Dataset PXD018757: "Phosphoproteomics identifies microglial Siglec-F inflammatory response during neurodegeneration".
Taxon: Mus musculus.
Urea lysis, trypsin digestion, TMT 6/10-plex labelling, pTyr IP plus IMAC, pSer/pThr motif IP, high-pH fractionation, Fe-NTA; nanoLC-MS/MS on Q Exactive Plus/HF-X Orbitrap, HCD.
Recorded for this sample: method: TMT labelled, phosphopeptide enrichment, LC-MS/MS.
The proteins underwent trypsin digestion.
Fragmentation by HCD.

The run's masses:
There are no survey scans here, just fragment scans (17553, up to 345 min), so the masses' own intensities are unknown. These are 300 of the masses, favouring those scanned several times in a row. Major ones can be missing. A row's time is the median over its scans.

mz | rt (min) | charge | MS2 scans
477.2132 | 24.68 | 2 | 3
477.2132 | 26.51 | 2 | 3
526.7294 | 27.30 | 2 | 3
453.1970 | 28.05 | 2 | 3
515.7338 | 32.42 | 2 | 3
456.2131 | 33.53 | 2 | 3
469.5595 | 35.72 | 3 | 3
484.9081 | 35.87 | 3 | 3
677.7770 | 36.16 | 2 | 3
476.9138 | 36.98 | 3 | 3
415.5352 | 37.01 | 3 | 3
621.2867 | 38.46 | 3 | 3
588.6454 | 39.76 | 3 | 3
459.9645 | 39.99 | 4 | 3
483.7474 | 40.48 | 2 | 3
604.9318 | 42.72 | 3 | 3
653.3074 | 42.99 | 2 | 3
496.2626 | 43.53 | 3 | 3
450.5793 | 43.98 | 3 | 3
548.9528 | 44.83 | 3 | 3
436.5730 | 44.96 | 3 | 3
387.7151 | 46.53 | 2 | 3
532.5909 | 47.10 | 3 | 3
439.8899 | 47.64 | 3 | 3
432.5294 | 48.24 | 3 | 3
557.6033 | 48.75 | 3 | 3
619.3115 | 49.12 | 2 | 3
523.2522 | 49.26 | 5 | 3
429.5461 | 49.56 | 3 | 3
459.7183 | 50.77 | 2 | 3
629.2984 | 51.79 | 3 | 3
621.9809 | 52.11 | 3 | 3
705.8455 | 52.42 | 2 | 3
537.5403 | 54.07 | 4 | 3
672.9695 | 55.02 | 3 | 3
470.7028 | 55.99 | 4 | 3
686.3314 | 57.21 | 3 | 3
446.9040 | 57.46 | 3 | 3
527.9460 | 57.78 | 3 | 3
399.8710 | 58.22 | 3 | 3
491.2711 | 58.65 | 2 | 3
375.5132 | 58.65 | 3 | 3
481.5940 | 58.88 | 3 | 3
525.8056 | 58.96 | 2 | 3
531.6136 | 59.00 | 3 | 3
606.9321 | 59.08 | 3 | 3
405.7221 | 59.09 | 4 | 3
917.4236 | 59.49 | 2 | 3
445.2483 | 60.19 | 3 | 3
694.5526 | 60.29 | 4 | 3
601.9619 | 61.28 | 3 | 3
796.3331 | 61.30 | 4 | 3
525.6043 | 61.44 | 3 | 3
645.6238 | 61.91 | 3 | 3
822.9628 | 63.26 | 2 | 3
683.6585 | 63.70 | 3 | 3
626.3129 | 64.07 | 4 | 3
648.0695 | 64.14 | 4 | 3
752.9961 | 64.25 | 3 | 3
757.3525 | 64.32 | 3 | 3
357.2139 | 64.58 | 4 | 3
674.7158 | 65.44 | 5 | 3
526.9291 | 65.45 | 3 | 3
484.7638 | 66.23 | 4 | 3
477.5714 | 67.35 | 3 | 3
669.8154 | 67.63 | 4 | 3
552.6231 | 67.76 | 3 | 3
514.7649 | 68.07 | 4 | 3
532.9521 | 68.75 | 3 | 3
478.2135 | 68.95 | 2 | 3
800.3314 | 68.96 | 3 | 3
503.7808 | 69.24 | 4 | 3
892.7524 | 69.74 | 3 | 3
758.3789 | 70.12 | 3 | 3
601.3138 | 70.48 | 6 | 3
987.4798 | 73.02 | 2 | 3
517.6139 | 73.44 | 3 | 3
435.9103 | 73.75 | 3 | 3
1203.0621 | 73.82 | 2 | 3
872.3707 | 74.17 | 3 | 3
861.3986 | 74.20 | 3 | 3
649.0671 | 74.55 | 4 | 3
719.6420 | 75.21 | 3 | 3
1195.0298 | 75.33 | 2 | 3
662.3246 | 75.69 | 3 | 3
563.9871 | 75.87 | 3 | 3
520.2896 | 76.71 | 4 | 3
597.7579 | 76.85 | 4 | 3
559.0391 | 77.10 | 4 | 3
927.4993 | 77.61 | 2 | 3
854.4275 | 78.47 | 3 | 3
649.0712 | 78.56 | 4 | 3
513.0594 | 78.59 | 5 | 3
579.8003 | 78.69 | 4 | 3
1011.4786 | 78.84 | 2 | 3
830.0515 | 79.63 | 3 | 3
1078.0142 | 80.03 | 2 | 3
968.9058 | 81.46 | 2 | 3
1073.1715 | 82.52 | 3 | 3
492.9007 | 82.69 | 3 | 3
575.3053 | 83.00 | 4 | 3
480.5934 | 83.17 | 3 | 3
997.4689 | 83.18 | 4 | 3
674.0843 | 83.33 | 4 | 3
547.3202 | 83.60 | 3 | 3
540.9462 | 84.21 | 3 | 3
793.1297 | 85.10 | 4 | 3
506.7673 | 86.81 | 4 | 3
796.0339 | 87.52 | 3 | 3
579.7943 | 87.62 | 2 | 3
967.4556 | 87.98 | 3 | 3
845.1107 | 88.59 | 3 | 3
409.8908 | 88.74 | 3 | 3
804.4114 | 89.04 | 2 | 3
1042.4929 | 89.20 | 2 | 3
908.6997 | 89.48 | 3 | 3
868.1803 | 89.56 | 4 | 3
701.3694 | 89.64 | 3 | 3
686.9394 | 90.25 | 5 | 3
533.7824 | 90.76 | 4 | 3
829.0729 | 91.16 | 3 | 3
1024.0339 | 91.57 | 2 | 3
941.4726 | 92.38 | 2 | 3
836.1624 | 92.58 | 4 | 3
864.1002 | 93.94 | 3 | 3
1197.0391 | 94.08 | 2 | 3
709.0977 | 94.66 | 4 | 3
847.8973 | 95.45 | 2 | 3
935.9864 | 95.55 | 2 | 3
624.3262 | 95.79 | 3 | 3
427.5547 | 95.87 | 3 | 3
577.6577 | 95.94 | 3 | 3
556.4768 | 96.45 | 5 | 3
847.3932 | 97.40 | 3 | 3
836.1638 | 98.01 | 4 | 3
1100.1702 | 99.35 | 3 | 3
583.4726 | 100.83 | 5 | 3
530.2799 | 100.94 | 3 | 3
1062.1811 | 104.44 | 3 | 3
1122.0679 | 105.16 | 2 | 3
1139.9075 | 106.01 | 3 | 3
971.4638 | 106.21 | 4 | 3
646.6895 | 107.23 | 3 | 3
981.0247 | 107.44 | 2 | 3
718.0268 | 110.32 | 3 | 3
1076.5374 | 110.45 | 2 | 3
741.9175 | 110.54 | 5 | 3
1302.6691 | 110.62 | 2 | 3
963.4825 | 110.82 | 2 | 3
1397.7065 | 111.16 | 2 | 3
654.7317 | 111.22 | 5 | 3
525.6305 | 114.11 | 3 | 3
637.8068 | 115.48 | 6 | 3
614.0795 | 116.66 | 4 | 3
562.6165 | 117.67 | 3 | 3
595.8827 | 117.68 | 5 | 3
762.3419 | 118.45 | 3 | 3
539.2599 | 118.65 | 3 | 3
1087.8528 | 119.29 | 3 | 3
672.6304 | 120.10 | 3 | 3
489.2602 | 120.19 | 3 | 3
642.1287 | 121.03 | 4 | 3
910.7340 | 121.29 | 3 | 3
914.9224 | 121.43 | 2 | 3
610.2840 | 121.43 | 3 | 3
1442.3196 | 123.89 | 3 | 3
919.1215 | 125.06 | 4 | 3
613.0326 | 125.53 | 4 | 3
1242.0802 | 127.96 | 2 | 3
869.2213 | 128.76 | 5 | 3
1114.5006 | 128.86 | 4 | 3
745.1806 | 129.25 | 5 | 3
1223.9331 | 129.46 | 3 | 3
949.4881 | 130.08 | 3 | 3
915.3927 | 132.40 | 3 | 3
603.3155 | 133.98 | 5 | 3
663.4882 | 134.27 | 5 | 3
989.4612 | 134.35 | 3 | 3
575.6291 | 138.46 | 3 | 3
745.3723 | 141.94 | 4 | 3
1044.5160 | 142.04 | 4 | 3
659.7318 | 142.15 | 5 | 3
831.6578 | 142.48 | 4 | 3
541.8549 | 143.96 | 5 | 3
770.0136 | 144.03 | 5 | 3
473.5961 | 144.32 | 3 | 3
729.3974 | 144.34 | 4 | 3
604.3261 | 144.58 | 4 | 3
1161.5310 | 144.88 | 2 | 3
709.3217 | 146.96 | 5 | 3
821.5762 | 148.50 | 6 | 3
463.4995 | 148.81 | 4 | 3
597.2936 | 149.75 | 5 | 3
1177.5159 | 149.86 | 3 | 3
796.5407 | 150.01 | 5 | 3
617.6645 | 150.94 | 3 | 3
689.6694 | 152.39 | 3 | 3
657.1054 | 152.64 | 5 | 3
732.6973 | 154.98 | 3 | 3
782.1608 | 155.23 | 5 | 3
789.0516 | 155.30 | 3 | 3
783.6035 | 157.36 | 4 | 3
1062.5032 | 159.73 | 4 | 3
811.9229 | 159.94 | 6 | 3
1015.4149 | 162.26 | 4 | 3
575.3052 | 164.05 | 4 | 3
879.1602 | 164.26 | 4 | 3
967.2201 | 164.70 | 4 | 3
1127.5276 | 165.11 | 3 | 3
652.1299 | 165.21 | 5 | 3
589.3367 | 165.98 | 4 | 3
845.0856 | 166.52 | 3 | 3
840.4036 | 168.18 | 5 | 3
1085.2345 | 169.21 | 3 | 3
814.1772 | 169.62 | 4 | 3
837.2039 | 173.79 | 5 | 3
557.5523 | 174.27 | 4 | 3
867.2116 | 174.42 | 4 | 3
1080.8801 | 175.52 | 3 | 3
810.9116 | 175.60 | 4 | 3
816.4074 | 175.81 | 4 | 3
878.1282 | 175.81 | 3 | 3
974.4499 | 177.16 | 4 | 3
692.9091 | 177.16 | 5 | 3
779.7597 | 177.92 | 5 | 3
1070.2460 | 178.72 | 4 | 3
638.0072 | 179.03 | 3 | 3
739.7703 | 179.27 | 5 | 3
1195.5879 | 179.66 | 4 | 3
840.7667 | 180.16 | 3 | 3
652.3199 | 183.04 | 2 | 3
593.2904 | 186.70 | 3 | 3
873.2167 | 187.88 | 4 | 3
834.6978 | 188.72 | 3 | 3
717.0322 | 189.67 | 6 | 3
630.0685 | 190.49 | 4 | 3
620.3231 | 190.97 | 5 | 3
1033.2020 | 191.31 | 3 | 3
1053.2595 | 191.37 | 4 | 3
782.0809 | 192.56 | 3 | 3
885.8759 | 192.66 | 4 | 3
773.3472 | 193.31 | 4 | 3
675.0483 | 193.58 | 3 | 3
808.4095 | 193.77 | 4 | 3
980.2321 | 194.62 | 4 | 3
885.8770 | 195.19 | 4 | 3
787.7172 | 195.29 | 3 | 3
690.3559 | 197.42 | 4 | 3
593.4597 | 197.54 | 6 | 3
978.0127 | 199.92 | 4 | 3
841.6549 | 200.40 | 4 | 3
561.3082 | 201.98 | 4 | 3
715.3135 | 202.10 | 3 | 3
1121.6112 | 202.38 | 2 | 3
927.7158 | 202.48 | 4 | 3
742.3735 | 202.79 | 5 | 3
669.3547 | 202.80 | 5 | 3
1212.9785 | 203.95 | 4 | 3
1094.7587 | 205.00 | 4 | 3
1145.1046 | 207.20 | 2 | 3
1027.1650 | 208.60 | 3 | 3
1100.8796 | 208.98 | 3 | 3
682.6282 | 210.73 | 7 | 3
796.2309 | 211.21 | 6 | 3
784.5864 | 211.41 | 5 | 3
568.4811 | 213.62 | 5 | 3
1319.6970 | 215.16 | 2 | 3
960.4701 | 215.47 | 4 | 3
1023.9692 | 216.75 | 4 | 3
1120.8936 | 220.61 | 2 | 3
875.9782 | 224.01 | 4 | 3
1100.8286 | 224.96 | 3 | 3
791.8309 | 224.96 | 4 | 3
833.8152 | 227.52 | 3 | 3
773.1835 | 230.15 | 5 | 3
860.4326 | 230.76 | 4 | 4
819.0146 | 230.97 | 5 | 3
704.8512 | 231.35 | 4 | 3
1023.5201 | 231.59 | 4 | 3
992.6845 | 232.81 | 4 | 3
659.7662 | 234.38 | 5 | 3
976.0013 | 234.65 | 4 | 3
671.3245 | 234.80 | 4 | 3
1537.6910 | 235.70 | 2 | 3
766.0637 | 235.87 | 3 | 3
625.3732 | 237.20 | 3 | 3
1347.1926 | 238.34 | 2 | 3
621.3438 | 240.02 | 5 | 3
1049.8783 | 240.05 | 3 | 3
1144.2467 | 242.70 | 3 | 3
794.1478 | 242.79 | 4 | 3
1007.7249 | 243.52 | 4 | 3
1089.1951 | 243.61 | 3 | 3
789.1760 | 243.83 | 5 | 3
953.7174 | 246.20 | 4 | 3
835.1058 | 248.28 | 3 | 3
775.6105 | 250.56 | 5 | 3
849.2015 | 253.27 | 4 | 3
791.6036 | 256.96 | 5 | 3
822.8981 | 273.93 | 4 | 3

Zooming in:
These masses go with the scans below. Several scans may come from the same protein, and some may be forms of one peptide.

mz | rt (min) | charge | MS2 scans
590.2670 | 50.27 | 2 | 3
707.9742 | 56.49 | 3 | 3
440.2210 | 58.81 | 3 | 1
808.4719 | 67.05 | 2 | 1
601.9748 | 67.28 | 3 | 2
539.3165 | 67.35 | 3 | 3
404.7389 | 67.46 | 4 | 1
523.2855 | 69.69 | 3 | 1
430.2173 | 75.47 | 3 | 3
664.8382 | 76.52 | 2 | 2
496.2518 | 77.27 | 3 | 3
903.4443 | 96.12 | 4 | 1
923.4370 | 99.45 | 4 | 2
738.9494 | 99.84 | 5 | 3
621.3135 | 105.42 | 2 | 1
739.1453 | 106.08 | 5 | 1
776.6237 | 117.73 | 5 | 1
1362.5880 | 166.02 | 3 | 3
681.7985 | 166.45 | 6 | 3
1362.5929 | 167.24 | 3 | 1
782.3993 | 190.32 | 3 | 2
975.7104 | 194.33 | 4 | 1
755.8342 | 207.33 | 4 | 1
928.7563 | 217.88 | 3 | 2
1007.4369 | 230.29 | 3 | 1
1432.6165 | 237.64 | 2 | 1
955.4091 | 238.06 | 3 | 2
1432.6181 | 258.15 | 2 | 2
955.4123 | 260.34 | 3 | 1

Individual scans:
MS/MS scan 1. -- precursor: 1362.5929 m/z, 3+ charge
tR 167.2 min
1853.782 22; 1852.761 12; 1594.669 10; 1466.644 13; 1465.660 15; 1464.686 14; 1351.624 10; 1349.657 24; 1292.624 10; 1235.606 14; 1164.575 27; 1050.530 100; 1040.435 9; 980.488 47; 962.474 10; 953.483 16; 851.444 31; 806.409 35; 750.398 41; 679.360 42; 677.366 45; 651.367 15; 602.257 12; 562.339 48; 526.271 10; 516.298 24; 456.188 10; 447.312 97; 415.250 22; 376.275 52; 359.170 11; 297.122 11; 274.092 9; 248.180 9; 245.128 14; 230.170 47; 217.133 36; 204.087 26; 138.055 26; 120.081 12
Annotated peaks: 120.081 immonium F, 217.133 int PF-28, 230.170 cleaved tag, 245.128 int PF, 359.170 int NPF, 376.275 y1, 415.250 b2, 447.312 y2, 516.298 b3, 562.339 y3, 602.257 int PFGGNE, 651.367 a4, 677.366 y4, 679.360 b4, 750.398 b5, 806.409 y5, 851.444 b6, 953.483 y6, 962.474 b7-18, 980.488 b7, 1050.530 y7, 1164.575 y8, 1235.606 y9, 1292.624 y10, 1349.657 y11
ID: [TMT6plex]-GQTYATEWS[Phospho]DDESGNPFGGNEANGGANPFEDDAK[TMT6plex], very likely
Source protein: Protein kinase C and casein kinase substrate in neurons protein 1 (Pacsin1, Q61644)

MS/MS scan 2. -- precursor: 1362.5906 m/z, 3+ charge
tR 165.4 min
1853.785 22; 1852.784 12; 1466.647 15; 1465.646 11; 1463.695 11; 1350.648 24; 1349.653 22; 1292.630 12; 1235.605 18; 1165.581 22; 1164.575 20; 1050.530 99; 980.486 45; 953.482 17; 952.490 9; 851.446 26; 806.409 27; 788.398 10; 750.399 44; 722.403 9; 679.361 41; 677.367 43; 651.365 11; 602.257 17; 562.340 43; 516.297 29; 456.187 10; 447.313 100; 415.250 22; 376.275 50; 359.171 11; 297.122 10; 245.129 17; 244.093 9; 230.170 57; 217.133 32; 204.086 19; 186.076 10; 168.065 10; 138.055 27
The same precursor as scan 1, but 2 min earlier. Recurring here: scan 1's y4, y5, y6, y7, y8, y9, y10 and y11.
Annotated peaks: 217.133 int PF-28, 230.170 cleaved tag, 244.093 int NE, 245.129 int PF, 359.171 int NPF, 376.275 y1, 415.250 b2, 447.313 y2, 516.297 b3, 562.340 y3, 602.257 int PFGGNE, 651.365 a4, 677.367 y4, 679.361 b4, 722.403 a5, 750.399 b5, 788.398 y5-18, 806.409 y5, 851.446 b6, 952.490 a7, 953.482 y6, 980.486 b7, 1050.530 y7, 1164.575 y8, 1165.581 y8+i, 1235.605 y9, 1292.630 y10, 1349.653 y11, 1350.648 y11+i, 1463.695 y12, 1465.646 b11-98, 1466.647 b11-98+i, 1852.784 b15-98, 1853.785 b15-98+i
ID: [TMT6plex]-GQTYATEWS[Phospho]DDESGNPFGGNEANGGANPFEDDAK[TMT6plex], very likely or [TMT6plex]-GQTYATEWSDDES[Phospho]GNPFGGNEANGGANPFEDDAK[TMT6plex], long shot
The fragments leave the site open.
Source protein: Protein kinase C and casein kinase substrate in neurons protein 1 (Pacsin1, Q61644)

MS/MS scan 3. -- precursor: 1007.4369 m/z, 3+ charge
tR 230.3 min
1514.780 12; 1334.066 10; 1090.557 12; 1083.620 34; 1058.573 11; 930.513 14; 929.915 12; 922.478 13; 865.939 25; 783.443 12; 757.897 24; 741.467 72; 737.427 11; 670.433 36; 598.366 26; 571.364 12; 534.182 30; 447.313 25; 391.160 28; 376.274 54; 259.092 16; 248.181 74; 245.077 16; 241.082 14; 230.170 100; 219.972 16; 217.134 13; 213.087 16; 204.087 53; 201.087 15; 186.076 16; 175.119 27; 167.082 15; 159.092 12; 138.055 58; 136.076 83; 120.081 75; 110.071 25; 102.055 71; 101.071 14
Annotated peaks: 102.055 immonium E, 120.081 immonium F, 136.076 immonium Y, 159.092 immonium W, 175.119 y1, 230.170 cleaved tag, 534.182 b5-98, 757.897 y10^2, 865.939 y12^2, 922.478 y13^2, 1514.780 y10
ID: [Acetyl]-S[Phospho]GSYDEASEEITDSFWEVGNYK[TMT6plex]R, toss-up or [Acetyl]-SGS[Phospho]YDEASEEITDSFWEVGNYK[TMT6plex]R, long shot
The fragments leave the site open.
Source protein: Protein kinase C and casein kinase substrate in neurons protein 1 (Pacsin1, Q61644), if the peptide is right

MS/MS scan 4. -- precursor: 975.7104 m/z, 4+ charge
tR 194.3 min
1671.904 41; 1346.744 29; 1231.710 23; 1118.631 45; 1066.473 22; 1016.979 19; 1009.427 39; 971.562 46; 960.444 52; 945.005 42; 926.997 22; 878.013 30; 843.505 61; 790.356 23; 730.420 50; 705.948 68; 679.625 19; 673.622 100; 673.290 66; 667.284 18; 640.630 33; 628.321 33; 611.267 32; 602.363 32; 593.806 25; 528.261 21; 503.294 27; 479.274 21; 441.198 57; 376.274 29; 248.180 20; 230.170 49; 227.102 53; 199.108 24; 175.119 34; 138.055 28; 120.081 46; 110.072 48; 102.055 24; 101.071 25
Annotated peaks: 101.071 immonium Q, 102.055 immonium E, 110.072 immonium H, 120.081 immonium F, 175.119 y1, 199.108 int PE-28, 227.102 int PE, 230.170 cleaved tag, 441.198 int PEVD, 479.274 b5-98^2, 503.294 y4, 528.261 b5^2, 593.806 b8-98^2, 602.363 y5, 705.948 b15^3, 730.420 y6, 790.356 b11-98^2, 843.505 y7, 971.562 y8, 1009.427 b15-98^2, 1118.631 y9, 1231.710 y10, 1346.744 y11, 1671.904 y14
ID: [TMT6plex]-K[TMT6plex]AS[Phospho]DDGGDS[Phospho]PEHDADIPEVDLFQLQVNTLR, very likely
Source protein: Histone deacetylase complex subunit SAP30L (Sap30l, Q5SQF8)

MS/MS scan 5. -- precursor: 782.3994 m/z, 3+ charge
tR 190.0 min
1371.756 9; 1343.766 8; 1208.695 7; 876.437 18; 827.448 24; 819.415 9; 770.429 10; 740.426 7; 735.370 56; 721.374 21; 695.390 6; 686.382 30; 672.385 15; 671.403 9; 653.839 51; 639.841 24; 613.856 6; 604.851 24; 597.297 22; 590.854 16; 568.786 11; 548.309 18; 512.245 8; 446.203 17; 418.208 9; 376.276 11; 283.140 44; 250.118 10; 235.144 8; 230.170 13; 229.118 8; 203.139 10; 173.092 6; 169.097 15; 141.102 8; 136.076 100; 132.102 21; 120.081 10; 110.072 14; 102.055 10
Annotated peaks: 102.055 immonium E, 132.102 y1, 136.076 immonium Y, 141.102 int PA-28, 169.097 int PA, 203.139 y2, 229.118 int LD, 230.170 cleaved tag, 283.140 int PAN, 446.203 int YPAN, 512.245 b7^2, 548.309 b9-98^2, 568.786 b8^2, 597.297 b9^2, 604.851 b10-98^2, 653.839 b10^2, 671.403 b4, 686.382 b11-98^2, 735.370 b11^2, 740.426 b5-98, 770.429 b13-98^2, 819.415 b13^2, 827.448 b14-98^2, 1208.695 b10-98, 1371.756 b11-98
ID: [TMT6plex]-GRLDS[Phospho]GQLGLYPANYVEAI, near certain
Source protein: Protein kinase C and casein kinase substrate in neurons protein 1 (Pacsin1, Q61644)

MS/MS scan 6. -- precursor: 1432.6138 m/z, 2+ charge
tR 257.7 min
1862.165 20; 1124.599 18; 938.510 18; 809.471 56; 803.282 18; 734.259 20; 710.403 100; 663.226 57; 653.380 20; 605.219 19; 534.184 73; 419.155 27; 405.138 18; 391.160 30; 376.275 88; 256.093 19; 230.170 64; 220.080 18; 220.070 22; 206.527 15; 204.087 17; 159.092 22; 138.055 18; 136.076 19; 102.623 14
Annotated peaks: 136.076 immonium Y, 159.092 immonium W, 230.170 cleaved tag, 256.093 b3-98, 376.275 y1, 419.155 b4-98, 534.184 b5-98, 653.380 y3, 663.226 b6-98, 710.403 y4, 734.259 b7-98, 809.471 y5, 938.510 y6, 1124.599 y7
ID: [Acetyl]-SGS[Phospho]YDEASEEITDSFWEVGNYK[TMT6plex], toss-up or [Acetyl]-S[Phospho]GSYDEASEEITDSFWEVGNYK[TMT6plex], toss-up
The fragments leave the site open.
Source protein: Protein kinase C and casein kinase substrate in neurons protein 1 (Pacsin1, Q61644)

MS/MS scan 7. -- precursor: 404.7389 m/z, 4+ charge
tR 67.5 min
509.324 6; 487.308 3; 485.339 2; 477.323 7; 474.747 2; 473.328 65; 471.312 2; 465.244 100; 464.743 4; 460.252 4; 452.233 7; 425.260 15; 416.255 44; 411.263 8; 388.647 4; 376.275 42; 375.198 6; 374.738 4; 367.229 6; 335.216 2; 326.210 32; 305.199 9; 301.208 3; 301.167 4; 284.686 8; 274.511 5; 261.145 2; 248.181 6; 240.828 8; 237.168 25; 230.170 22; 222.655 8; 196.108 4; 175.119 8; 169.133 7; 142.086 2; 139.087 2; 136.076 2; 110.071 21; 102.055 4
Annotated peaks: 230.170 cleaved tag, 237.168 y2^2, 326.210 b4-98^2, 374.738 b5-98^2, 375.198 b4^2, 376.275 y1, 425.260 b6-98^2, 465.244 b6-18^2, 473.328 y2, 485.339 b2
ID: [TMT6plex]-RVPS[Phospho]PTPVPK[TMT6plex], very likely
Source protein: Serine/arginine repetitive matrix protein 2 (Srrm2, Q8BTI8)

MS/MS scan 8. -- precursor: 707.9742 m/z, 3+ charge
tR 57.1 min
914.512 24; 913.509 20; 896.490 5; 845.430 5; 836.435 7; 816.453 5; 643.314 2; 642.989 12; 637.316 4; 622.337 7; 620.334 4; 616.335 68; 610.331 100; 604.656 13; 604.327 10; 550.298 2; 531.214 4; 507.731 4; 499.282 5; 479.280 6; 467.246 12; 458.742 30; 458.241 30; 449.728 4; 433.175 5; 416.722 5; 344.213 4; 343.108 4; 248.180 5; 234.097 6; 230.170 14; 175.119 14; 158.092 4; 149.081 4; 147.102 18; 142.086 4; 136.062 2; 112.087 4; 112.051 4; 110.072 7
Annotated peaks: 110.072 immonium H, 112.087 immonium R-17, 158.092 y1-17, 175.119 y1, 230.170 cleaved tag, 344.213 b1, 550.298 b3-98, 620.334 y6, 816.453 y8, 896.490 y9-17, 913.509 y9
ID: [TMT6plex]-NHS[Phospho]GS[Phospho]RT[Phospho]PPVALSSSR, very likely
Source protein: Serine/arginine repetitive matrix protein 2 (Srrm2, Q8BTI8)

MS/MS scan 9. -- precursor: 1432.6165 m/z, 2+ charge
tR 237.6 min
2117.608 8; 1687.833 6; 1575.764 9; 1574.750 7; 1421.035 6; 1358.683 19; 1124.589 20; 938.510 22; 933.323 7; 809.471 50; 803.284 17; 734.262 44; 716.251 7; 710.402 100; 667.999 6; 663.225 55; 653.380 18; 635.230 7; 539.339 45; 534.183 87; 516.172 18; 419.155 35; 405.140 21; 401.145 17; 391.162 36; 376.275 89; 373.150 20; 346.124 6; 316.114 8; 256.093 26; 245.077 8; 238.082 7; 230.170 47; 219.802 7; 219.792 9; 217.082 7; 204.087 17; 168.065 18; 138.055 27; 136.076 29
Annotated peaks: 136.076 immonium Y, 217.082 int SE, 230.170 cleaved tag, 245.077 int DE, 256.093 b3-98, 316.114 int DEA, 346.124 int SEE, 376.275 y1, 419.155 b4-98, 534.183 b5-98, 539.339 y2, 653.380 y3, 663.225 b6-98, 710.402 y4, 734.262 b7-98, 809.471 y5, 938.510 y6, 1124.589 y7, 1358.683 y9, 1574.750 y11, 1575.764 y11+i, 1687.833 y12
ID: [Acetyl]-S[Phospho]GSYDEASEEITDSFWEVGNYK[TMT6plex], toss-up or [Acetyl]-SGS[Phospho]YDEASEEITDSFWEVGNYK[TMT6plex], toss-up
The fragments leave the site open.
Source protein: Protein kinase C and casein kinase substrate in neurons protein 1 (Pacsin1, Q61644)

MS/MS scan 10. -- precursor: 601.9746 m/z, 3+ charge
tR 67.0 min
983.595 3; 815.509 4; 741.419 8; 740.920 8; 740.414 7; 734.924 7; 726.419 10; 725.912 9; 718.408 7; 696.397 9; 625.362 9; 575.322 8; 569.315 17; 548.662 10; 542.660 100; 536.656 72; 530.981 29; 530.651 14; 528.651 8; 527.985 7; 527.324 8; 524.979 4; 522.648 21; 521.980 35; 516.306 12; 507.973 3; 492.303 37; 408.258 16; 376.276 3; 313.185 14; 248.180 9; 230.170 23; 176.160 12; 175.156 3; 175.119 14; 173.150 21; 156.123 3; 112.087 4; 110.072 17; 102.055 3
Annotated peaks: 112.087 immonium R-17, 175.119 y1, 230.170 cleaved tag, 408.258 y4^2, 492.303 y6^2, 569.315 precursor-98^3, 815.509 y4, 983.595 y6
ID: [TMT6plex]-S[Phospho]RTS[Phospho]PAPWK[TMT6plex]R, toss-up or [TMT6plex]-SRT[Phospho]S[Phospho]PAPWK[TMT6plex]R, long shot or [TMT6plex]-S[Phospho]RT[Phospho]SPAPWK[TMT6plex]R, long shot
The fragments leave the site open.
Source protein: Serine/arginine repetitive matrix protein 2 (Srrm2, Q8BTI8)

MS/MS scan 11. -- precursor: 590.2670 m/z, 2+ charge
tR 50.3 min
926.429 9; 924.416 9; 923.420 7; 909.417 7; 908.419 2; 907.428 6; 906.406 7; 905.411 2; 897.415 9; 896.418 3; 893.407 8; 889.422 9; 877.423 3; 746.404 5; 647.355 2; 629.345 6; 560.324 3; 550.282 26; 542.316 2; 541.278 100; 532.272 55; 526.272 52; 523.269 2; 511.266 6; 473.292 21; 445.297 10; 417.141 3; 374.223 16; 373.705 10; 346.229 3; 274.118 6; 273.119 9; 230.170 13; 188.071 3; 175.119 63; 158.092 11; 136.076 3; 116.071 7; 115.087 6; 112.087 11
Annotated peaks: 112.087 immonium R-17, 136.076 immonium Y, 158.092 y1-17, 175.119 y1, 230.170 cleaved tag, 273.119 y2-17, 346.229 a2, 374.223 b2, 445.297 a3, 473.292 b3, 541.278 precursor-98^2, 542.316 b4-18, 560.324 b4, 629.345 b5-98, 907.428 b7-98
ID: [TMT6plex]-GSVSS[Phospho]YDR, likely or [TMT6plex]-GSVSSY[Phospho]DR, long shot or [TMT6plex]-GSVS[Phospho]SYDR, long shot
The fragments leave the site open.
Source protein: Protein kinase C and casein kinase substrate in neurons protein 1 (Pacsin1, Q61644)

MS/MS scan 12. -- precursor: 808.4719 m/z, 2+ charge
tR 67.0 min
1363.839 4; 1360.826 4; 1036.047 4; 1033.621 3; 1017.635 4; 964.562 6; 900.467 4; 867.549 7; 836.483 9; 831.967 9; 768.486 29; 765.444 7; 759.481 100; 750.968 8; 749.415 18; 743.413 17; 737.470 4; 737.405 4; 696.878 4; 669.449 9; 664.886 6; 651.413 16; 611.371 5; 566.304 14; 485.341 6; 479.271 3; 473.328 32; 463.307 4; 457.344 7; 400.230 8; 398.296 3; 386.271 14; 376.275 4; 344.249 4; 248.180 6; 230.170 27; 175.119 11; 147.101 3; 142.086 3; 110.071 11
Same neutral mass as scan 7, in a different charge state and at about the same time. Shared peaks include that scan's b2, y1 and y2.
Annotated peaks: 230.170 cleaved tag, 376.275 y1, 386.271 b1, 457.344 a2, 473.328 y2, 485.341 b2, 566.304 y8^2, 651.413 b4-98, 669.449 y4, 759.481 precursor-98^2, 867.549 y6, 1033.621 y8-98
ID: [TMT6plex]-RVPS[Phospho]PTPVPK[TMT6plex], near certain
Source protein: Serine/arginine repetitive matrix protein 2 (Srrm2, Q8BTI8)

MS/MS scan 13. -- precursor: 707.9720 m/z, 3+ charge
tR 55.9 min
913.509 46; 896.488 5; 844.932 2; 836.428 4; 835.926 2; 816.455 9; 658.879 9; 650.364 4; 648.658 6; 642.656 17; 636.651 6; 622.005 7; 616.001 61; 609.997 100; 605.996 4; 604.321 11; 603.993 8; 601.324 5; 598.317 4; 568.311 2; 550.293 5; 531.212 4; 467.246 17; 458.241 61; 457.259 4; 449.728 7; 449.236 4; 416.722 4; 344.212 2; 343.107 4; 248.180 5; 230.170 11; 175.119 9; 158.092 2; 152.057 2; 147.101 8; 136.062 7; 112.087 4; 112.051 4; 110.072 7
Same precursor as scan 8. The peaks in common include scan 8's b1, y1, y8 and y9.
Annotated peaks: 110.072 immonium H, 112.087 immonium R-17, 158.092 y1-17, 175.119 y1, 230.170 cleaved tag, 344.212 b1, 457.259 y9^2, 550.293 b3-98, 816.455 y8, 896.488 y9-17, 913.509 y9
ID: [TMT6plex]-NHS[Phospho]GS[Phospho]RT[Phospho]PPVALSSSR, toss-up
Source protein: Serine/arginine repetitive matrix protein 2 (Srrm2, Q8BTI8), if the peptide is right

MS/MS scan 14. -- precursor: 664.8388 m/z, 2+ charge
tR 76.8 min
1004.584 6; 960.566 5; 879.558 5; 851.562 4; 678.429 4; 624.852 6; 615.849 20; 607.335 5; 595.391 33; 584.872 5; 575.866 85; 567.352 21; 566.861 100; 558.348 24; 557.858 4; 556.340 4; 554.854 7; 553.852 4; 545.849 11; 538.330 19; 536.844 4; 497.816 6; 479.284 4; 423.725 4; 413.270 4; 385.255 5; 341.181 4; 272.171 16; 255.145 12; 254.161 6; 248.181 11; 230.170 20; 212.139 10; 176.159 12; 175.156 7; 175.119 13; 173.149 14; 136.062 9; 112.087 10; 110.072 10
Annotated peaks: 112.087 immonium R-17, 175.119 y1, 230.170 cleaved tag, 254.161 y2-18, 255.145 y2-17, 272.171 y2, 385.255 y3, 423.725 b5-98^2, 595.391 y5, 615.849 precursor-98^2, 678.429 y6-98
ID: [TMT6plex]-S[Phospho]RT[Phospho]PLLPR, near certain
Source protein: Serine/arginine repetitive matrix protein 2 (Srrm2, Q8BTI8)

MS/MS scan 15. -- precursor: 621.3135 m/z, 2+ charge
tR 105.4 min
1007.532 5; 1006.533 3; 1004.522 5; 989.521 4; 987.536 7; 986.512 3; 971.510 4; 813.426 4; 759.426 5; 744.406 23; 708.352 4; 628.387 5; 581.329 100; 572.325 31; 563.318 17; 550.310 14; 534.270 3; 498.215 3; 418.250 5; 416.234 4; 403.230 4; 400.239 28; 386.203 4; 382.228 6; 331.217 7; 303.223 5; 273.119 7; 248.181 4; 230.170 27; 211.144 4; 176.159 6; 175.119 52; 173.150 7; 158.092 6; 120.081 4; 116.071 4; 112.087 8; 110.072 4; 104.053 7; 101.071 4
Annotated peaks: 104.053 immonium M, 112.087 immonium R-17, 158.092 y1-17, 175.119 y1, 211.144 int PL, 230.170 cleaved tag, 273.119 y2-17, 303.223 a1, 331.217 b1, 386.203 y3-17, 400.239 b2-98, 403.230 y3, 498.215 b2, 534.270 y4, 572.325 precursor-98^2, 708.352 b4, 744.406 y6, 813.426 y7-98
ID: [TMT6plex]-TS[Phospho]PLMLDR, near certain
Source protein: Serine/arginine repetitive matrix protein 2 (Srrm2, Q8BTI8)

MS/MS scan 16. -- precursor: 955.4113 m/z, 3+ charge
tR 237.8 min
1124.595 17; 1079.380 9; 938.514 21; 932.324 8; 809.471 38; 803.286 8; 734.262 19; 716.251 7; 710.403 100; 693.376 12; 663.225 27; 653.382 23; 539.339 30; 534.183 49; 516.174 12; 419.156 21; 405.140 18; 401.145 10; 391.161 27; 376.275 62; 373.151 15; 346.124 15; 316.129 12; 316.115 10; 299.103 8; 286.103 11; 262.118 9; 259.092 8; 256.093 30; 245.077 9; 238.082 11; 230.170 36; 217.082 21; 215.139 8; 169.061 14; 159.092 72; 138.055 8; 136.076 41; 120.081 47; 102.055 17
Annotated peaks: 102.055 immonium E, 120.081 immonium F, 136.076 immonium Y, 159.092 immonium W, 169.061 b2-98, 215.139 int IT, 217.082 int SE, 230.170 cleaved tag, 245.077 int DE, 256.093 b3-98, 259.092 int EE, 316.115 int DEA, 316.129 int WE, 346.124 int SEE, 376.275 y1, 419.156 b4-98, 534.183 b5-98, 539.339 y2, 653.382 y3, 663.225 b6-98, 693.376 y4-17, 710.403 y4, 734.262 b7-98, 809.471 y5, 938.514 y6, 1079.380 b10-98, 1124.595 y7
ID: [Acetyl]-S[Phospho]GSYDEASEEITDSFWEVGNYK[TMT6plex], toss-up or [Acetyl]-SGS[Phospho]YDEASEEITDSFWEVGNYK[TMT6plex], toss-up
The fragments leave the site open.
Source protein: Protein kinase C and casein kinase substrate in neurons protein 1 (Pacsin1, Q61644)

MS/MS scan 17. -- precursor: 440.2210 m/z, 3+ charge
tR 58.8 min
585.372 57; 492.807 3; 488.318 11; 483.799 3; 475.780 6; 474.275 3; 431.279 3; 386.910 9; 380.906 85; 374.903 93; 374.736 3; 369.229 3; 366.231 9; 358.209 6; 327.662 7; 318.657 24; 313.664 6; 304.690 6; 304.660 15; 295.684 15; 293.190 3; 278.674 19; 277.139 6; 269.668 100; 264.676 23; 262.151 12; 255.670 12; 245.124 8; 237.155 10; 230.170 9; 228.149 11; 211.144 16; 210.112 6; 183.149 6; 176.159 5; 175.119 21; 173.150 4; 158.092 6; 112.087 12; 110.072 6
Annotated peaks: 112.087 immonium R-17, 158.092 y1-17, 175.119 y1, 228.149 b2-98^2, 230.170 cleaved tag, 245.124 y2-17, 262.151 y2, 277.139 b2^2, 293.190 y5^2, 318.657 b3-98^2, 358.209 y3-17, 488.318 y4, 585.372 y5
ID: [TMT6plex]-S[Phospho]RT[Phospho]PLISR, near certain
Source protein: Serine/arginine repetitive matrix protein 2 (Srrm2, Q8BTI8)

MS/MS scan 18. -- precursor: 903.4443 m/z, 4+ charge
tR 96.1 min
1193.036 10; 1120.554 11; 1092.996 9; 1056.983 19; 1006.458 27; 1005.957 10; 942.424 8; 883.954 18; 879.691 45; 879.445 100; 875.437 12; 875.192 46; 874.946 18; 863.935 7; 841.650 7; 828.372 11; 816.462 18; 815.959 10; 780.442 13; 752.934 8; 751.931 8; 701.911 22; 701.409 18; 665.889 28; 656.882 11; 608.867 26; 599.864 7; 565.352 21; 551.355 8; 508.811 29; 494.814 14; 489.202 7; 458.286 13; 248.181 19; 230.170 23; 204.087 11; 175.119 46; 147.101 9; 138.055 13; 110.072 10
Annotated peaks: 175.119 y1, 230.170 cleaved tag, 458.286 b5^2, 508.811 b6^2, 565.352 b7^2, 599.864 b8-18^2, 608.867 b8^2, 656.882 b9-18^2, 665.889 b9^2, 701.409 b10^2, 701.911 b10^2+i, 751.931 b11^2, 780.442 b12^2, 815.959 b13^2, 816.462 b13^2+i, 1005.957 y20-98^2
ID: [TMT6plex]-K[TMT6plex]AEGATLSNATGAVESTSQAGDRGSVS[Phospho]SYDR, long shot or [TMT6plex]-K[TMT6plex]AEGATLSNATGAVESTSQAGDRGSVSS[Phospho]YDR, long shot or [TMT6plex]-K[TMT6plex]AEGATLSNATGAVESTSQAGDRGS[Phospho]VSSYDR, long shot or [TMT6plex]-K[TMT6plex]AEGATLSNATGAVESTS[Phospho]QAGDRGSVSSYDR, long shot
The fragments leave the site open.
Source protein: Protein kinase C and casein kinase substrate in neurons protein 1 (Pacsin1, Q61644), if the peptide is right

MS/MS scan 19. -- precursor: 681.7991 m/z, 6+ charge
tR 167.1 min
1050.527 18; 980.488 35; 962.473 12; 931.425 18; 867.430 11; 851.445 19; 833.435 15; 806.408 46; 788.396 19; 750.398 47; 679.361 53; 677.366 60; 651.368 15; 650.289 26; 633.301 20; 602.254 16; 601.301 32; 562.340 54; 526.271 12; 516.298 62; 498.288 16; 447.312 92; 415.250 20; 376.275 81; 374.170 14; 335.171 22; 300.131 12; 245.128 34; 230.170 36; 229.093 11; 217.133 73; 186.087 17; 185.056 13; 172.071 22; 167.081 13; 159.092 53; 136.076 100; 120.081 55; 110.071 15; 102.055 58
Same neutral mass as scan 2, in a different charge state, but 2 min later. The peaks in common include scan 2's b6, b7, y1, y2, y3, y4, y5 and y7.
Annotated peaks: 102.055 immonium E, 120.081 immonium F, 136.076 immonium Y, 159.092 immonium W, 172.071 int GN, 186.087 int AN, 217.133 int PF-28, 229.093 int GGN, 230.170 cleaved tag, 245.128 int PF, 300.131 int ANGG, 374.170 int PFE, 376.275 y1, 415.250 b2, 447.312 y2, 498.288 b3-18, 516.298 b3, 562.340 y3, 602.254 int PFGGNE, 651.368 a4, 677.366 y4, 679.361 b4, 750.398 b5, 788.396 y5-18, 806.408 y5, 833.435 b6-18, 851.445 b6, 962.473 b7-18, 980.488 b7, 1050.527 y7
ID: [TMT6plex]-GQTYATEWS[Phospho]DDESGNPFGGNEANGGANPFEDDAK[TMT6plex], toss-up or [TMT6plex]-GQTYATEWSDDES[Phospho]GNPFGGNEANGGANPFEDDAK[TMT6plex], long shot
The fragments leave the site open.
Source protein: Protein kinase C and casein kinase substrate in neurons protein 1 (Pacsin1, Q61644)

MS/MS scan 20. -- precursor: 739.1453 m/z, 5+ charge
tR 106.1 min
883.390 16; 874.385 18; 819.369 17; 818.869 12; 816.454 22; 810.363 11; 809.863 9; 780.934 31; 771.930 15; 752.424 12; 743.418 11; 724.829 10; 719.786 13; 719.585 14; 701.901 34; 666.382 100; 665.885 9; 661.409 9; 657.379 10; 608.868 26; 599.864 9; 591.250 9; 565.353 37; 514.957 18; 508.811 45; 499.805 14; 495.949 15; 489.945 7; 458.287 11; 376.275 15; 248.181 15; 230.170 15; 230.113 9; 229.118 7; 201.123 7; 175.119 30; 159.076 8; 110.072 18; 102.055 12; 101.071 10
Annotated peaks: 101.071 immonium Q, 102.055 immonium E, 175.119 y1, 201.123 int LS, 229.118 int VE, 230.113 int GAT, 230.170 cleaved tag, 458.287 b5^2, 499.805 b6-18^2, 508.811 b6^2, 565.353 b7^2, 599.864 b8-18^2, 608.868 b8^2, 657.379 b9-18^2, 666.382 b9^2, 701.901 b10^2, 743.418 b11-98^2, 771.930 b12-98^2
ID: [TMT6plex]-K[TMT6plex]AEGATLSN[Deamidated]AT[Phospho]GAVES[Phospho]TSQAGDRGSVSSYDR, toss-up
Source protein: Protein kinase C and casein kinase substrate in neurons protein 1 (Pacsin1, Q61644), if the peptide is right

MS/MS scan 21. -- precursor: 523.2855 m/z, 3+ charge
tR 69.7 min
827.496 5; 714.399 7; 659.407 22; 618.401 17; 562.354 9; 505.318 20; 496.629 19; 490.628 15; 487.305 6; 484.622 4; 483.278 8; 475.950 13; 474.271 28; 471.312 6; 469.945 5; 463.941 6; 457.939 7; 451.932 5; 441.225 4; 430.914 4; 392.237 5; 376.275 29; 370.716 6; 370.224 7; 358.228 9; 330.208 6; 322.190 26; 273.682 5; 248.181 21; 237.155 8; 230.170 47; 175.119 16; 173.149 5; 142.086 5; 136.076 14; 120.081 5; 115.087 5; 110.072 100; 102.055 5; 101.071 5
Annotated peaks: 230.170 cleaved tag, 237.155 b2^2, 322.190 b4-98^2, 330.208 y3^2, 370.716 b5-98^2, 376.275 y1, 490.628 precursor-98^3, 562.354 y2, 659.407 y3, 827.496 y5
ID: [TMT6plex]-SRTS[Phospho]PAPWK[TMT6plex], very likely or [TMT6plex]-SRT[Phospho]SPAPWK[TMT6plex], long shot
The fragments leave the site open.
Source protein: Serine/arginine repetitive matrix protein 2 (Srrm2, Q8BTI8)

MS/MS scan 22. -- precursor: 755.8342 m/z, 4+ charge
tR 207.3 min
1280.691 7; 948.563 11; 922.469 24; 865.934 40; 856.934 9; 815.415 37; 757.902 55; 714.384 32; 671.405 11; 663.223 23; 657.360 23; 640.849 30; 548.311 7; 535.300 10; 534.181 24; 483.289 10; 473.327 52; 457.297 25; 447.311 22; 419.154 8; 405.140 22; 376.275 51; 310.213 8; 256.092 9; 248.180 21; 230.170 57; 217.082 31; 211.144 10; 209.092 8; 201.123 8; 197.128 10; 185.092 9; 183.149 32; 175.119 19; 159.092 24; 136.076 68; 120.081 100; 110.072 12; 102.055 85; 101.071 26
Annotated peaks: 102.055 a1, 120.081 immonium F, 136.076 immonium Y, 159.092 immonium W, 175.119 y1, 217.082 int SE, 230.170 cleaved tag, 256.092 b3-98, 419.154 b4-98, 483.289 y6^2, 534.181 b5-98, 640.849 y8^2, 663.223 b6-98, 714.384 y9^2, 757.902 y10^2, 815.415 y11^2, 856.934 y12-18^2, 865.934 y12^2, 922.469 y13^2, 1280.691 y8
ID: [Acetyl]-SGS[Phospho]YDEASEEITDSFWEVGNYK[TMT6plex]R, toss-up or [Acetyl]-S[Phospho]GSYDEASEEITDSFWEVGNYK[TMT6plex]R, toss-up
The fragments leave the site open.
Source protein: Protein kinase C and casein kinase substrate in neurons protein 1 (Pacsin1, Q61644)

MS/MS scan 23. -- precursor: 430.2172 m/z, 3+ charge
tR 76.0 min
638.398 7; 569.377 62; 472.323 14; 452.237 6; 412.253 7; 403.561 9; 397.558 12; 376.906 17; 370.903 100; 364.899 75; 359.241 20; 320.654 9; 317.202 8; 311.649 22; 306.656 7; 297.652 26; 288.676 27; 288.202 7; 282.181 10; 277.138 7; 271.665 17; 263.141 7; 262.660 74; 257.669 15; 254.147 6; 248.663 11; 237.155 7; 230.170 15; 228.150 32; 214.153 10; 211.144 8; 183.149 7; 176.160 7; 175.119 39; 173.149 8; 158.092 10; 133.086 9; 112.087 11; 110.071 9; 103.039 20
Annotated peaks: 112.087 immonium R-17, 158.092 y1-17, 175.119 y1, 228.150 b2-98^2, 230.170 cleaved tag, 277.138 b2^2, 282.181 int PLA, 288.202 y2, 311.649 b3-98^2, 359.241 y3, 397.558 precursor-98^3, 452.237 b6-98^2, 472.323 y4, 569.377 y5, 638.398 y6-98
ID: [TMT6plex]-S[Phospho]RS[Phospho]PLAIR, near certain
Source protein: Serine/arginine repetitive matrix protein 2 (Srrm2, Q8BTI8) (or a close relative)

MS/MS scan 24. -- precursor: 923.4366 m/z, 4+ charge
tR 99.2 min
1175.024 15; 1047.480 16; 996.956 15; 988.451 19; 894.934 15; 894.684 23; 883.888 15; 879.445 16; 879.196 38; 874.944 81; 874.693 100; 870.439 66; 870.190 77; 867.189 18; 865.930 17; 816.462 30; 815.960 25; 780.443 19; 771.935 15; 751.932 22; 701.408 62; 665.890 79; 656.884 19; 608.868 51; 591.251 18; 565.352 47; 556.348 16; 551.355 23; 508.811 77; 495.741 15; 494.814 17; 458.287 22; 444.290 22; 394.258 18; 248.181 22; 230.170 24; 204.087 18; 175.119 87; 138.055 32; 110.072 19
Annotated peaks: 175.119 y1, 230.170 cleaved tag, 394.258 b3^2, 458.287 b5^2, 508.811 b6^2, 556.348 b7-18^2, 565.352 b7^2, 608.868 b8^2, 656.884 b9-18^2, 665.890 b9^2, 701.408 b10^2, 751.932 b11^2, 771.935 b12-17^2, 780.443 b12^2, 815.960 b13^2, 816.462 b13^2+i
ID: [TMT6plex]-K[TMT6plex]AEGATLSNATGAVESTSQAGDRGSVS[Phospho]S[Phospho]YDR, long shot or [TMT6plex]-K[TMT6plex]AEGATLSNATGAVES[Phospho]TSQAGDRGSVS[Phospho]SYDR, long shot or [TMT6plex]-K[TMT6plex]AEGATLSNATGAVESTS[Phospho]QAGDRGSVS[Phospho]SYDR, long shot or [TMT6plex]-K[TMT6plex]AEGATLSNATGAVESTSQAGDRGS[Phospho]VS[Phospho]SYDR, long shot
The fragments leave the site open.
Source protein: Protein kinase C and casein kinase substrate in neurons protein 1 (Pacsin1, Q61644), if the peptide is right

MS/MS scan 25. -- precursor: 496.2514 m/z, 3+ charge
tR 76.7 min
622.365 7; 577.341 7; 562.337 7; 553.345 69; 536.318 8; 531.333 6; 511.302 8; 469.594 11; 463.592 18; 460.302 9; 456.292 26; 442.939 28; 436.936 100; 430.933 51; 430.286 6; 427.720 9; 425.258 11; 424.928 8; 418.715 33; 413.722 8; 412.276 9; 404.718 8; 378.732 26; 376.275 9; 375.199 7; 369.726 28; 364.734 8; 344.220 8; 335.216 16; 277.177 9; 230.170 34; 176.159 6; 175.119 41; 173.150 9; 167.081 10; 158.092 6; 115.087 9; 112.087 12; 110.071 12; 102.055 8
Annotated peaks: 112.087 immonium R-17, 158.092 y1-17, 175.119 y1, 230.170 cleaved tag, 277.177 y5^2, 335.216 b4-98^2, 375.199 b4-18^2, 412.276 b2-18, 418.715 b5-98^2, 430.286 b2, 456.292 y4, 463.592 precursor-98^3, 536.318 y5-17, 553.345 y5, 622.365 y6-98
ID: [TMT6plex]-SLT[Phospho]RS[Phospho]PPAIR, toss-up or [TMT6plex]-S[Phospho]LTRS[Phospho]PPAIR, toss-up
The fragments leave the site open.
Source protein: Serine/arginine repetitive matrix protein 2 (Srrm2, Q8BTI8)

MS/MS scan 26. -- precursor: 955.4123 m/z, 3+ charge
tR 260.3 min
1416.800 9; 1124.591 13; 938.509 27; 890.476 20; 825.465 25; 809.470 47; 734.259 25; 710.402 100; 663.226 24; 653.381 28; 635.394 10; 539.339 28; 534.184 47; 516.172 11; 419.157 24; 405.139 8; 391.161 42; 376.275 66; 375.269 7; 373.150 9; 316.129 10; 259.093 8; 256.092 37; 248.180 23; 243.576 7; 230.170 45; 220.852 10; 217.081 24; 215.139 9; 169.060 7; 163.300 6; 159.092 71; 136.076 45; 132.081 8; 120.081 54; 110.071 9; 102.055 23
Annotated peaks: 102.055 a1, 120.081 immonium F, 136.076 immonium Y, 159.092 immonium W, 169.060 b2-18, 215.139 int IT, 217.081 int SE, 230.170 cleaved tag, 256.092 b3-98, 259.093 int EE, 316.129 int WE, 376.275 y1, 419.157 b4-98, 534.184 b5-98, 539.339 y2, 653.381 y3, 663.226 b6-98, 710.402 y4, 734.259 b7-98, 809.470 y5, 938.509 y6, 1124.591 y7
ID: [Acetyl]-SGS[Phospho]YDEASEEITDSFWEVGNYK[TMT6plex], toss-up or [Acetyl]-S[Phospho]GSYDEASEEITDSFWEVGNYK[TMT6plex], toss-up
The fragments leave the site open.
Source protein: Protein kinase C and casein kinase substrate in neurons protein 1 (Pacsin1, Q61644)

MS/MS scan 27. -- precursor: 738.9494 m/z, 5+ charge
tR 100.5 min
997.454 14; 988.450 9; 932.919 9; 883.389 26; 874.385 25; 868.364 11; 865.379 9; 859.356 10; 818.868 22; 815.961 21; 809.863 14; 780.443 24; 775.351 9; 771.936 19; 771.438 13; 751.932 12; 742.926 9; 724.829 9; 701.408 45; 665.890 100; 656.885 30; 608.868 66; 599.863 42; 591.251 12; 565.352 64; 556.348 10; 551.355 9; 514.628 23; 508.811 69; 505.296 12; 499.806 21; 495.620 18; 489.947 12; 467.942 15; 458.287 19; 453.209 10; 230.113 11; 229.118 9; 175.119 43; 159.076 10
Annotated peaks: 159.076 int TG, 175.119 y1, 229.118 int VE, 230.113 int GAT, 453.209 y3, 458.287 b5^2, 499.806 b6-18^2, 508.811 b6^2, 556.348 b7-18^2, 565.352 b7^2, 599.863 b8-18^2, 608.868 b8^2, 656.885 b9-18^2, 665.890 b9^2, 701.408 b10^2, 742.926 b11-18^2, 751.932 b11^2, 771.438 b12-18^2, 771.936 b12-17^2, 780.443 b12^2, 815.961 b13^2
ID: [TMT6plex]-K[TMT6plex]AEGATLSNATGAVESTSQAGDRGSVS[Phospho]S[Phospho]YDR, long shot or [TMT6plex]-K[TMT6plex]AEGATLSNATGAVES[Phospho]TSQAGDRGSVSS[Phospho]YDR, long shot or [TMT6plex]-K[TMT6plex]AEGATLSNATGAVESTS[Phospho]QAGDRGSVSS[Phospho]YDR, long shot or [TMT6plex]-K[TMT6plex]AEGATLSNATGAVESTSQAGDRGS[Phospho]VSS[Phospho]YDR, long shot
The fragments leave the site open.
Source protein: Protein kinase C and casein kinase substrate in neurons protein 1 (Pacsin1, Q61644), if the peptide is right

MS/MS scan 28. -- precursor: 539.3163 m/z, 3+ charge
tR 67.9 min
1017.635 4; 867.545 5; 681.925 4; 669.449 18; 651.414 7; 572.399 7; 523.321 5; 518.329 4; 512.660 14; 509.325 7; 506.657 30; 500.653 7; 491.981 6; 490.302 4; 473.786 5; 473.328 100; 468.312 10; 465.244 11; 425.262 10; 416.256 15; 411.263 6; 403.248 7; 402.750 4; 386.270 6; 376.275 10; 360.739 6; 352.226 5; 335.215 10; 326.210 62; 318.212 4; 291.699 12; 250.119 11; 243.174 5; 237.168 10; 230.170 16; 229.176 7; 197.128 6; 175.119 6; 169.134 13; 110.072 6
The same neutral mass as scan 7, in a different charge state and at about the same time. The peaks in common include that scan's y1, y2 and y2^2.
Annotated peaks: 169.134 int VP-28, 197.128 int VP, 230.170 cleaved tag, 237.168 y2^2, 243.174 b2^2, 291.699 b3^2, 326.210 b4-98^2, 376.275 y1, 386.270 b1, 425.262 b6-98^2, 465.244 b6-18^2, 468.312 b2-17, 473.328 y2, 473.786 b7-98^2, 506.657 precursor-98^3, 523.321 b8-98^2, 572.399 y3, 651.414 b4-98, 669.449 y4, 867.545 y6
ID: [TMT6plex]-RVPS[Phospho]PTPVPK[TMT6plex], near certain
Source protein: Serine/arginine repetitive matrix protein 2 (Srrm2, Q8BTI8)

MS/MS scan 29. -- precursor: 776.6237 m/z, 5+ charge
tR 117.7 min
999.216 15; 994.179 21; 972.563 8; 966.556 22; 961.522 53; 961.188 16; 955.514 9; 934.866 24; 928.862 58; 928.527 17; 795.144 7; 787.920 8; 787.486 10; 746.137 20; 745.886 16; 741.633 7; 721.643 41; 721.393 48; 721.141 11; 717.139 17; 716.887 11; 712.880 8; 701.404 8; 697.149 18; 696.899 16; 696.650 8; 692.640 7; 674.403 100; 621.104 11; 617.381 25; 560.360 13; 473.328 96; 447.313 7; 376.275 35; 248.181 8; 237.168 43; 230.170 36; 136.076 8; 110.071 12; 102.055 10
Annotated peaks: 102.055 immonium E, 110.071 immonium H, 136.076 immonium Y, 230.170 cleaved tag, 237.168 y2^2, 376.275 y1, 473.328 y2, 560.360 y3, 617.381 b6^2
ID: [TMT6plex]-QYILEK[TMT6plex]ESALFSTELSVLHNFFS[Phospho]PSPK[TMT6plex], long shot or [TMT6plex]-QY[Phospho]ILEK[TMT6plex]ESALFSTELSVLHNFFSPSPK[TMT6plex], long shot
The fragments leave the site open.
Source protein: Negative elongation factor B (Nelfb, Q8C4Y3), if the peptide is right

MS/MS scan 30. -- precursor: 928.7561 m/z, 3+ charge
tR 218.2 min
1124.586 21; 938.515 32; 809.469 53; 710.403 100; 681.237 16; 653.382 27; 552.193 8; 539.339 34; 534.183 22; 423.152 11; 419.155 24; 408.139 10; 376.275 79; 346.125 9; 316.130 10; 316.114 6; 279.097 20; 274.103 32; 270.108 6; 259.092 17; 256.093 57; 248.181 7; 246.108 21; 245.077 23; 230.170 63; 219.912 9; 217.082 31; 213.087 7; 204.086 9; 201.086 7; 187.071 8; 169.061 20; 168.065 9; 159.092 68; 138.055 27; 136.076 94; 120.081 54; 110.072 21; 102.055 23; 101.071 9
Annotated peaks: 102.055 a1, 120.081 immonium F, 136.076 immonium Y, 159.092 immonium W, 169.061 b2-18, 187.071 b2, 201.086 int EA, 217.082 int SE, 230.170 cleaved tag, 245.077 int DE, 246.108 a3, 256.093 b3-18, 259.092 int EE, 274.103 b3, 279.097 int YD, 316.114 int DEA, 316.130 int WE, 346.125 int SEE, 376.275 y1, 408.139 int YDE, 419.155 b4-18, 423.152 int GSYD, 534.183 b5-18, 539.339 y2, 552.193 b5, 653.382 y3, 681.237 b6, 710.403 y4, 809.469 y5, 938.515 y6, 1124.586 y7
ID: [Acetyl]-SGSYDEASEEITDSFWEVGNYK[TMT6plex], near certain
Source protein: Protein kinase C and casein kinase substrate in neurons protein 1 (Pacsin1, Q61644)

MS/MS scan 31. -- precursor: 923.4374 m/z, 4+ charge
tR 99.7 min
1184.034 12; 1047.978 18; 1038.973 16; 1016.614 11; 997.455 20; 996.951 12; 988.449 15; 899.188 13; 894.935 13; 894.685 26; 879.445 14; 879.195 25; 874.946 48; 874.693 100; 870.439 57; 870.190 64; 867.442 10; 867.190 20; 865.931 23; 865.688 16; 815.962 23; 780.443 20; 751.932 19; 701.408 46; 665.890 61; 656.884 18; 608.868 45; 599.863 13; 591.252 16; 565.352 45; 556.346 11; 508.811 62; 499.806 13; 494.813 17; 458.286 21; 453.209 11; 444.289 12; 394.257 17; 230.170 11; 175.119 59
Annotated peaks: 175.119 y1, 230.170 cleaved tag, 394.257 b3^2, 453.209 y3, 458.286 b5^2, 499.806 b6-18^2, 508.811 b6^2, 556.346 b7-18^2, 565.352 b7^2, 599.863 b8-18^2, 608.868 b8^2, 656.884 b9-18^2, 665.890 b9^2, 701.408 b10^2, 751.932 b11^2, 780.443 b12^2, 815.962 b13^2, 1016.614 b6
ID: [TMT6plex]-K[TMT6plex]AEGATLSNATGAVESTSQAGDRGSVS[Phospho]S[Phospho]YDR, long shot or [TMT6plex]-K[TMT6plex]AEGATLSNATGAVES[Phospho]TSQAGDRGSVSS[Phospho]YDR, long shot or [TMT6plex]-K[TMT6plex]AEGATLSNATGAVESTSQAGDRGS[Phospho]VSS[Phospho]YDR, long shot or [TMT6plex]-K[TMT6plex]AEGATLSNATGAVESTS[Phospho]QAGDRGSVSS[Phospho]YDR, long shot
The fragments leave the site open.
Source protein: Protein kinase C and casein kinase substrate in neurons protein 1 (Pacsin1, Q61644), if the peptide is right

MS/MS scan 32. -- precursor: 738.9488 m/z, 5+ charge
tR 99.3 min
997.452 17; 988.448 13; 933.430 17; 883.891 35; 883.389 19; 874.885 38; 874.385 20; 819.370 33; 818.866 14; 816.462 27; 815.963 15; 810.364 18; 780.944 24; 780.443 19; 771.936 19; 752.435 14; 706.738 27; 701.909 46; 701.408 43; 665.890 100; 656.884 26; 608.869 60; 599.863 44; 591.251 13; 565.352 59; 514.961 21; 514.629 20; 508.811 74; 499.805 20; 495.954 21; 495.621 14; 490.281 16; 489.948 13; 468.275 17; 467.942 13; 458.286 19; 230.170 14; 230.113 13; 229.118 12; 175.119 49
Annotated peaks: 175.119 y1, 229.118 int VE, 230.113 int GAT, 230.170 cleaved tag, 458.286 b5^2, 499.805 b6-18^2, 508.811 b6^2, 565.352 b7^2, 599.863 b8-18^2, 608.869 b8^2, 656.884 b9-18^2, 665.890 b9^2, 701.408 b10^2, 701.909 b10^2+i, 771.936 b12-17^2, 780.443 b12^2, 780.944 b12^2+i, 815.963 b13^2, 816.462 b13^2+i
ID: [TMT6plex]-K[TMT6plex]AEGATLSNATGAVESTSQAGDRGSVS[Phospho]S[Phospho]YDR, long shot or [TMT6plex]-K[TMT6plex]AEGATLSNATGAVES[Phospho]TSQAGDRGSVS[Phospho]SYDR, long shot or [TMT6plex]-K[TMT6plex]AEGATLSNATGAVESTS[Phospho]QAGDRGSVS[Phospho]SYDR, long shot or [TMT6plex]-K[TMT6plex]AEGATLSNATGAVESTSQAGDRGS[Phospho]VS[Phospho]SYDR, long shot
The fragments leave the site open.
Source protein: Protein kinase C and casein kinase substrate in neurons protein 1 (Pacsin1, Q61644), if the peptide is right

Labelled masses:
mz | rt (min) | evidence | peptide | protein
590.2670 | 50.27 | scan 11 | [TMT6plex]-GSVSS[Phospho]YDR (site uncertain) | Pacsin1
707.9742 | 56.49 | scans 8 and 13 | [TMT6plex]-NHS[Phospho]GS[Phospho]RT[Phospho]PPVALSSSR | Srrm2
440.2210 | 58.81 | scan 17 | [TMT6plex]-S[Phospho]RT[Phospho]PLISR | Srrm2
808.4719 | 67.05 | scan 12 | [TMT6plex]-RVPS[Phospho]PTPVPK[TMT6plex] | Srrm2
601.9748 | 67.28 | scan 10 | [TMT6plex]-S[Phospho]RTS[Phospho]PAPWK[TMT6plex]R (site uncertain) | Srrm2
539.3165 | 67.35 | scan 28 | [TMT6plex]-RVPS[Phospho]PTPVPK[TMT6plex] | Srrm2
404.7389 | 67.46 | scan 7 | [TMT6plex]-RVPS[Phospho]PTPVPK[TMT6plex] | Srrm2
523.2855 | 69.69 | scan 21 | [TMT6plex]-SRTS[Phospho]PAPWK[TMT6plex] (site uncertain) | Srrm2
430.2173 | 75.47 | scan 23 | [TMT6plex]-S[Phospho]RS[Phospho]PLAIR | Srrm2 (or a close relative)
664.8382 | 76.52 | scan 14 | [TMT6plex]-S[Phospho]RT[Phospho]PLLPR | Srrm2
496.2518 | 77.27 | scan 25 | [TMT6plex]-SLT[Phospho]RS[Phospho]PPAIR (site uncertain) | Srrm2
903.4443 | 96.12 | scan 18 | [TMT6plex]-K[TMT6plex]AEGATLSNATGAVESTSQAGDRGSVS[Phospho]SYDR (only a guess) | Pacsin1, if the peptide is right
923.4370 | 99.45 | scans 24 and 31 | [TMT6plex]-K[TMT6plex]AEGATLSNATGAVESTSQAGDRGSVS[Phospho]S[Phospho]YDR (only a guess) | Pacsin1, if the peptide is right
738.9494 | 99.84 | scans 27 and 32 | [TMT6plex]-K[TMT6plex]AEGATLSNATGAVESTSQAGDRGSVS[Phospho]S[Phospho]YDR (only a guess) | Pacsin1, if the peptide is right
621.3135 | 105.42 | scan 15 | [TMT6plex]-TS[Phospho]PLMLDR | Srrm2
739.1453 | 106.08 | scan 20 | [TMT6plex]-K[TMT6plex]AEGATLSN[Deamidated]AT[Phospho]GAVES[Phospho]TSQAGDRGSVSSYDR (only a guess) | Pacsin1, if the peptide is right
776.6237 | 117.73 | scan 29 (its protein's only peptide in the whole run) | [TMT6plex]-QYILEK[TMT6plex]ESALFSTELSVLHNFFS[Phospho]PSPK[TMT6plex] (only a guess) | Nelfb, if the peptide is right (rests on one peptide)
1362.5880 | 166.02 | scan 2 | [TMT6plex]-GQTYATEWS[Phospho]DDESGNPFGGNEANGGANPFEDDAK[TMT6plex] (site uncertain) | Pacsin1
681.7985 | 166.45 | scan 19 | [TMT6plex]-GQTYATEWS[Phospho]DDESGNPFGGNEANGGANPFEDDAK[TMT6plex] (site uncertain) | Pacsin1
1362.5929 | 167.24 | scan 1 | [TMT6plex]-GQTYATEWS[Phospho]DDESGNPFGGNEANGGANPFEDDAK[TMT6plex] | Pacsin1
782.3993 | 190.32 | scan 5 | [TMT6plex]-GRLDS[Phospho]GQLGLYPANYVEAI | Pacsin1
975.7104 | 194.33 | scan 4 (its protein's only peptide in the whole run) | [TMT6plex]-K[TMT6plex]AS[Phospho]DDGGDS[Phospho]PEHDADIPEVDLFQLQVNTLR | Sap30l (rests on one peptide)
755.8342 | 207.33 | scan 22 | [Acetyl]-SGS[Phospho]YDEASEEITDSFWEVGNYK[TMT6plex]R (site uncertain) | Pacsin1
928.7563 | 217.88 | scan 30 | [Acetyl]-SGSYDEASEEITDSFWEVGNYK[TMT6plex] | Pacsin1
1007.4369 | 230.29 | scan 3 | [Acetyl]-S[Phospho]GSYDEASEEITDSFWEVGNYK[TMT6plex]R (only a guess) | Pacsin1, if the peptide is right
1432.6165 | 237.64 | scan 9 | [Acetyl]-S[Phospho]GSYDEASEEITDSFWEVGNYK[TMT6plex] (site uncertain) | Pacsin1
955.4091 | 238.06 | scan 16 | [Acetyl]-S[Phospho]GSYDEASEEITDSFWEVGNYK[TMT6plex] (site uncertain) | Pacsin1
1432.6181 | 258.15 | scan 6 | [Acetyl]-SGS[Phospho]YDEASEEITDSFWEVGNYK[TMT6plex] (site uncertain) | Pacsin1
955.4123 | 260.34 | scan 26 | [Acetyl]-SGS[Phospho]YDEASEEITDSFWEVGNYK[TMT6plex] (site uncertain) | Pacsin1

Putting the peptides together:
- Scans 1, 2, 5, 6, 9, 11, 16, 19, 22, 26 and 30: 5 peptides of Protein kinase C and casein kinase substrate in neurons protein 1 (Pacsin1, Q61644). These scans cover residues 2-24, 342-383 and 423-441 of its 441 residues. Scans 3, 18, 20, 24, 27, 31 and 32 may belong here too.
- Scans 7, 8, 10, 12, 14, 15, 17, 21, 23, 25 and 28: 9 peptides of Serine/arginine repetitive matrix protein 2 (Srrm2, Q8BTI8). These scans cover residues 1810-1819, 1834-1841, 1984-1991, 1996-2003, 2019-2028, 2050-2065, 2350-2357 and 2532-2541 of its 2703 residues. 1 of the peptides could also come from a close relative. Scan 13 may belong here too.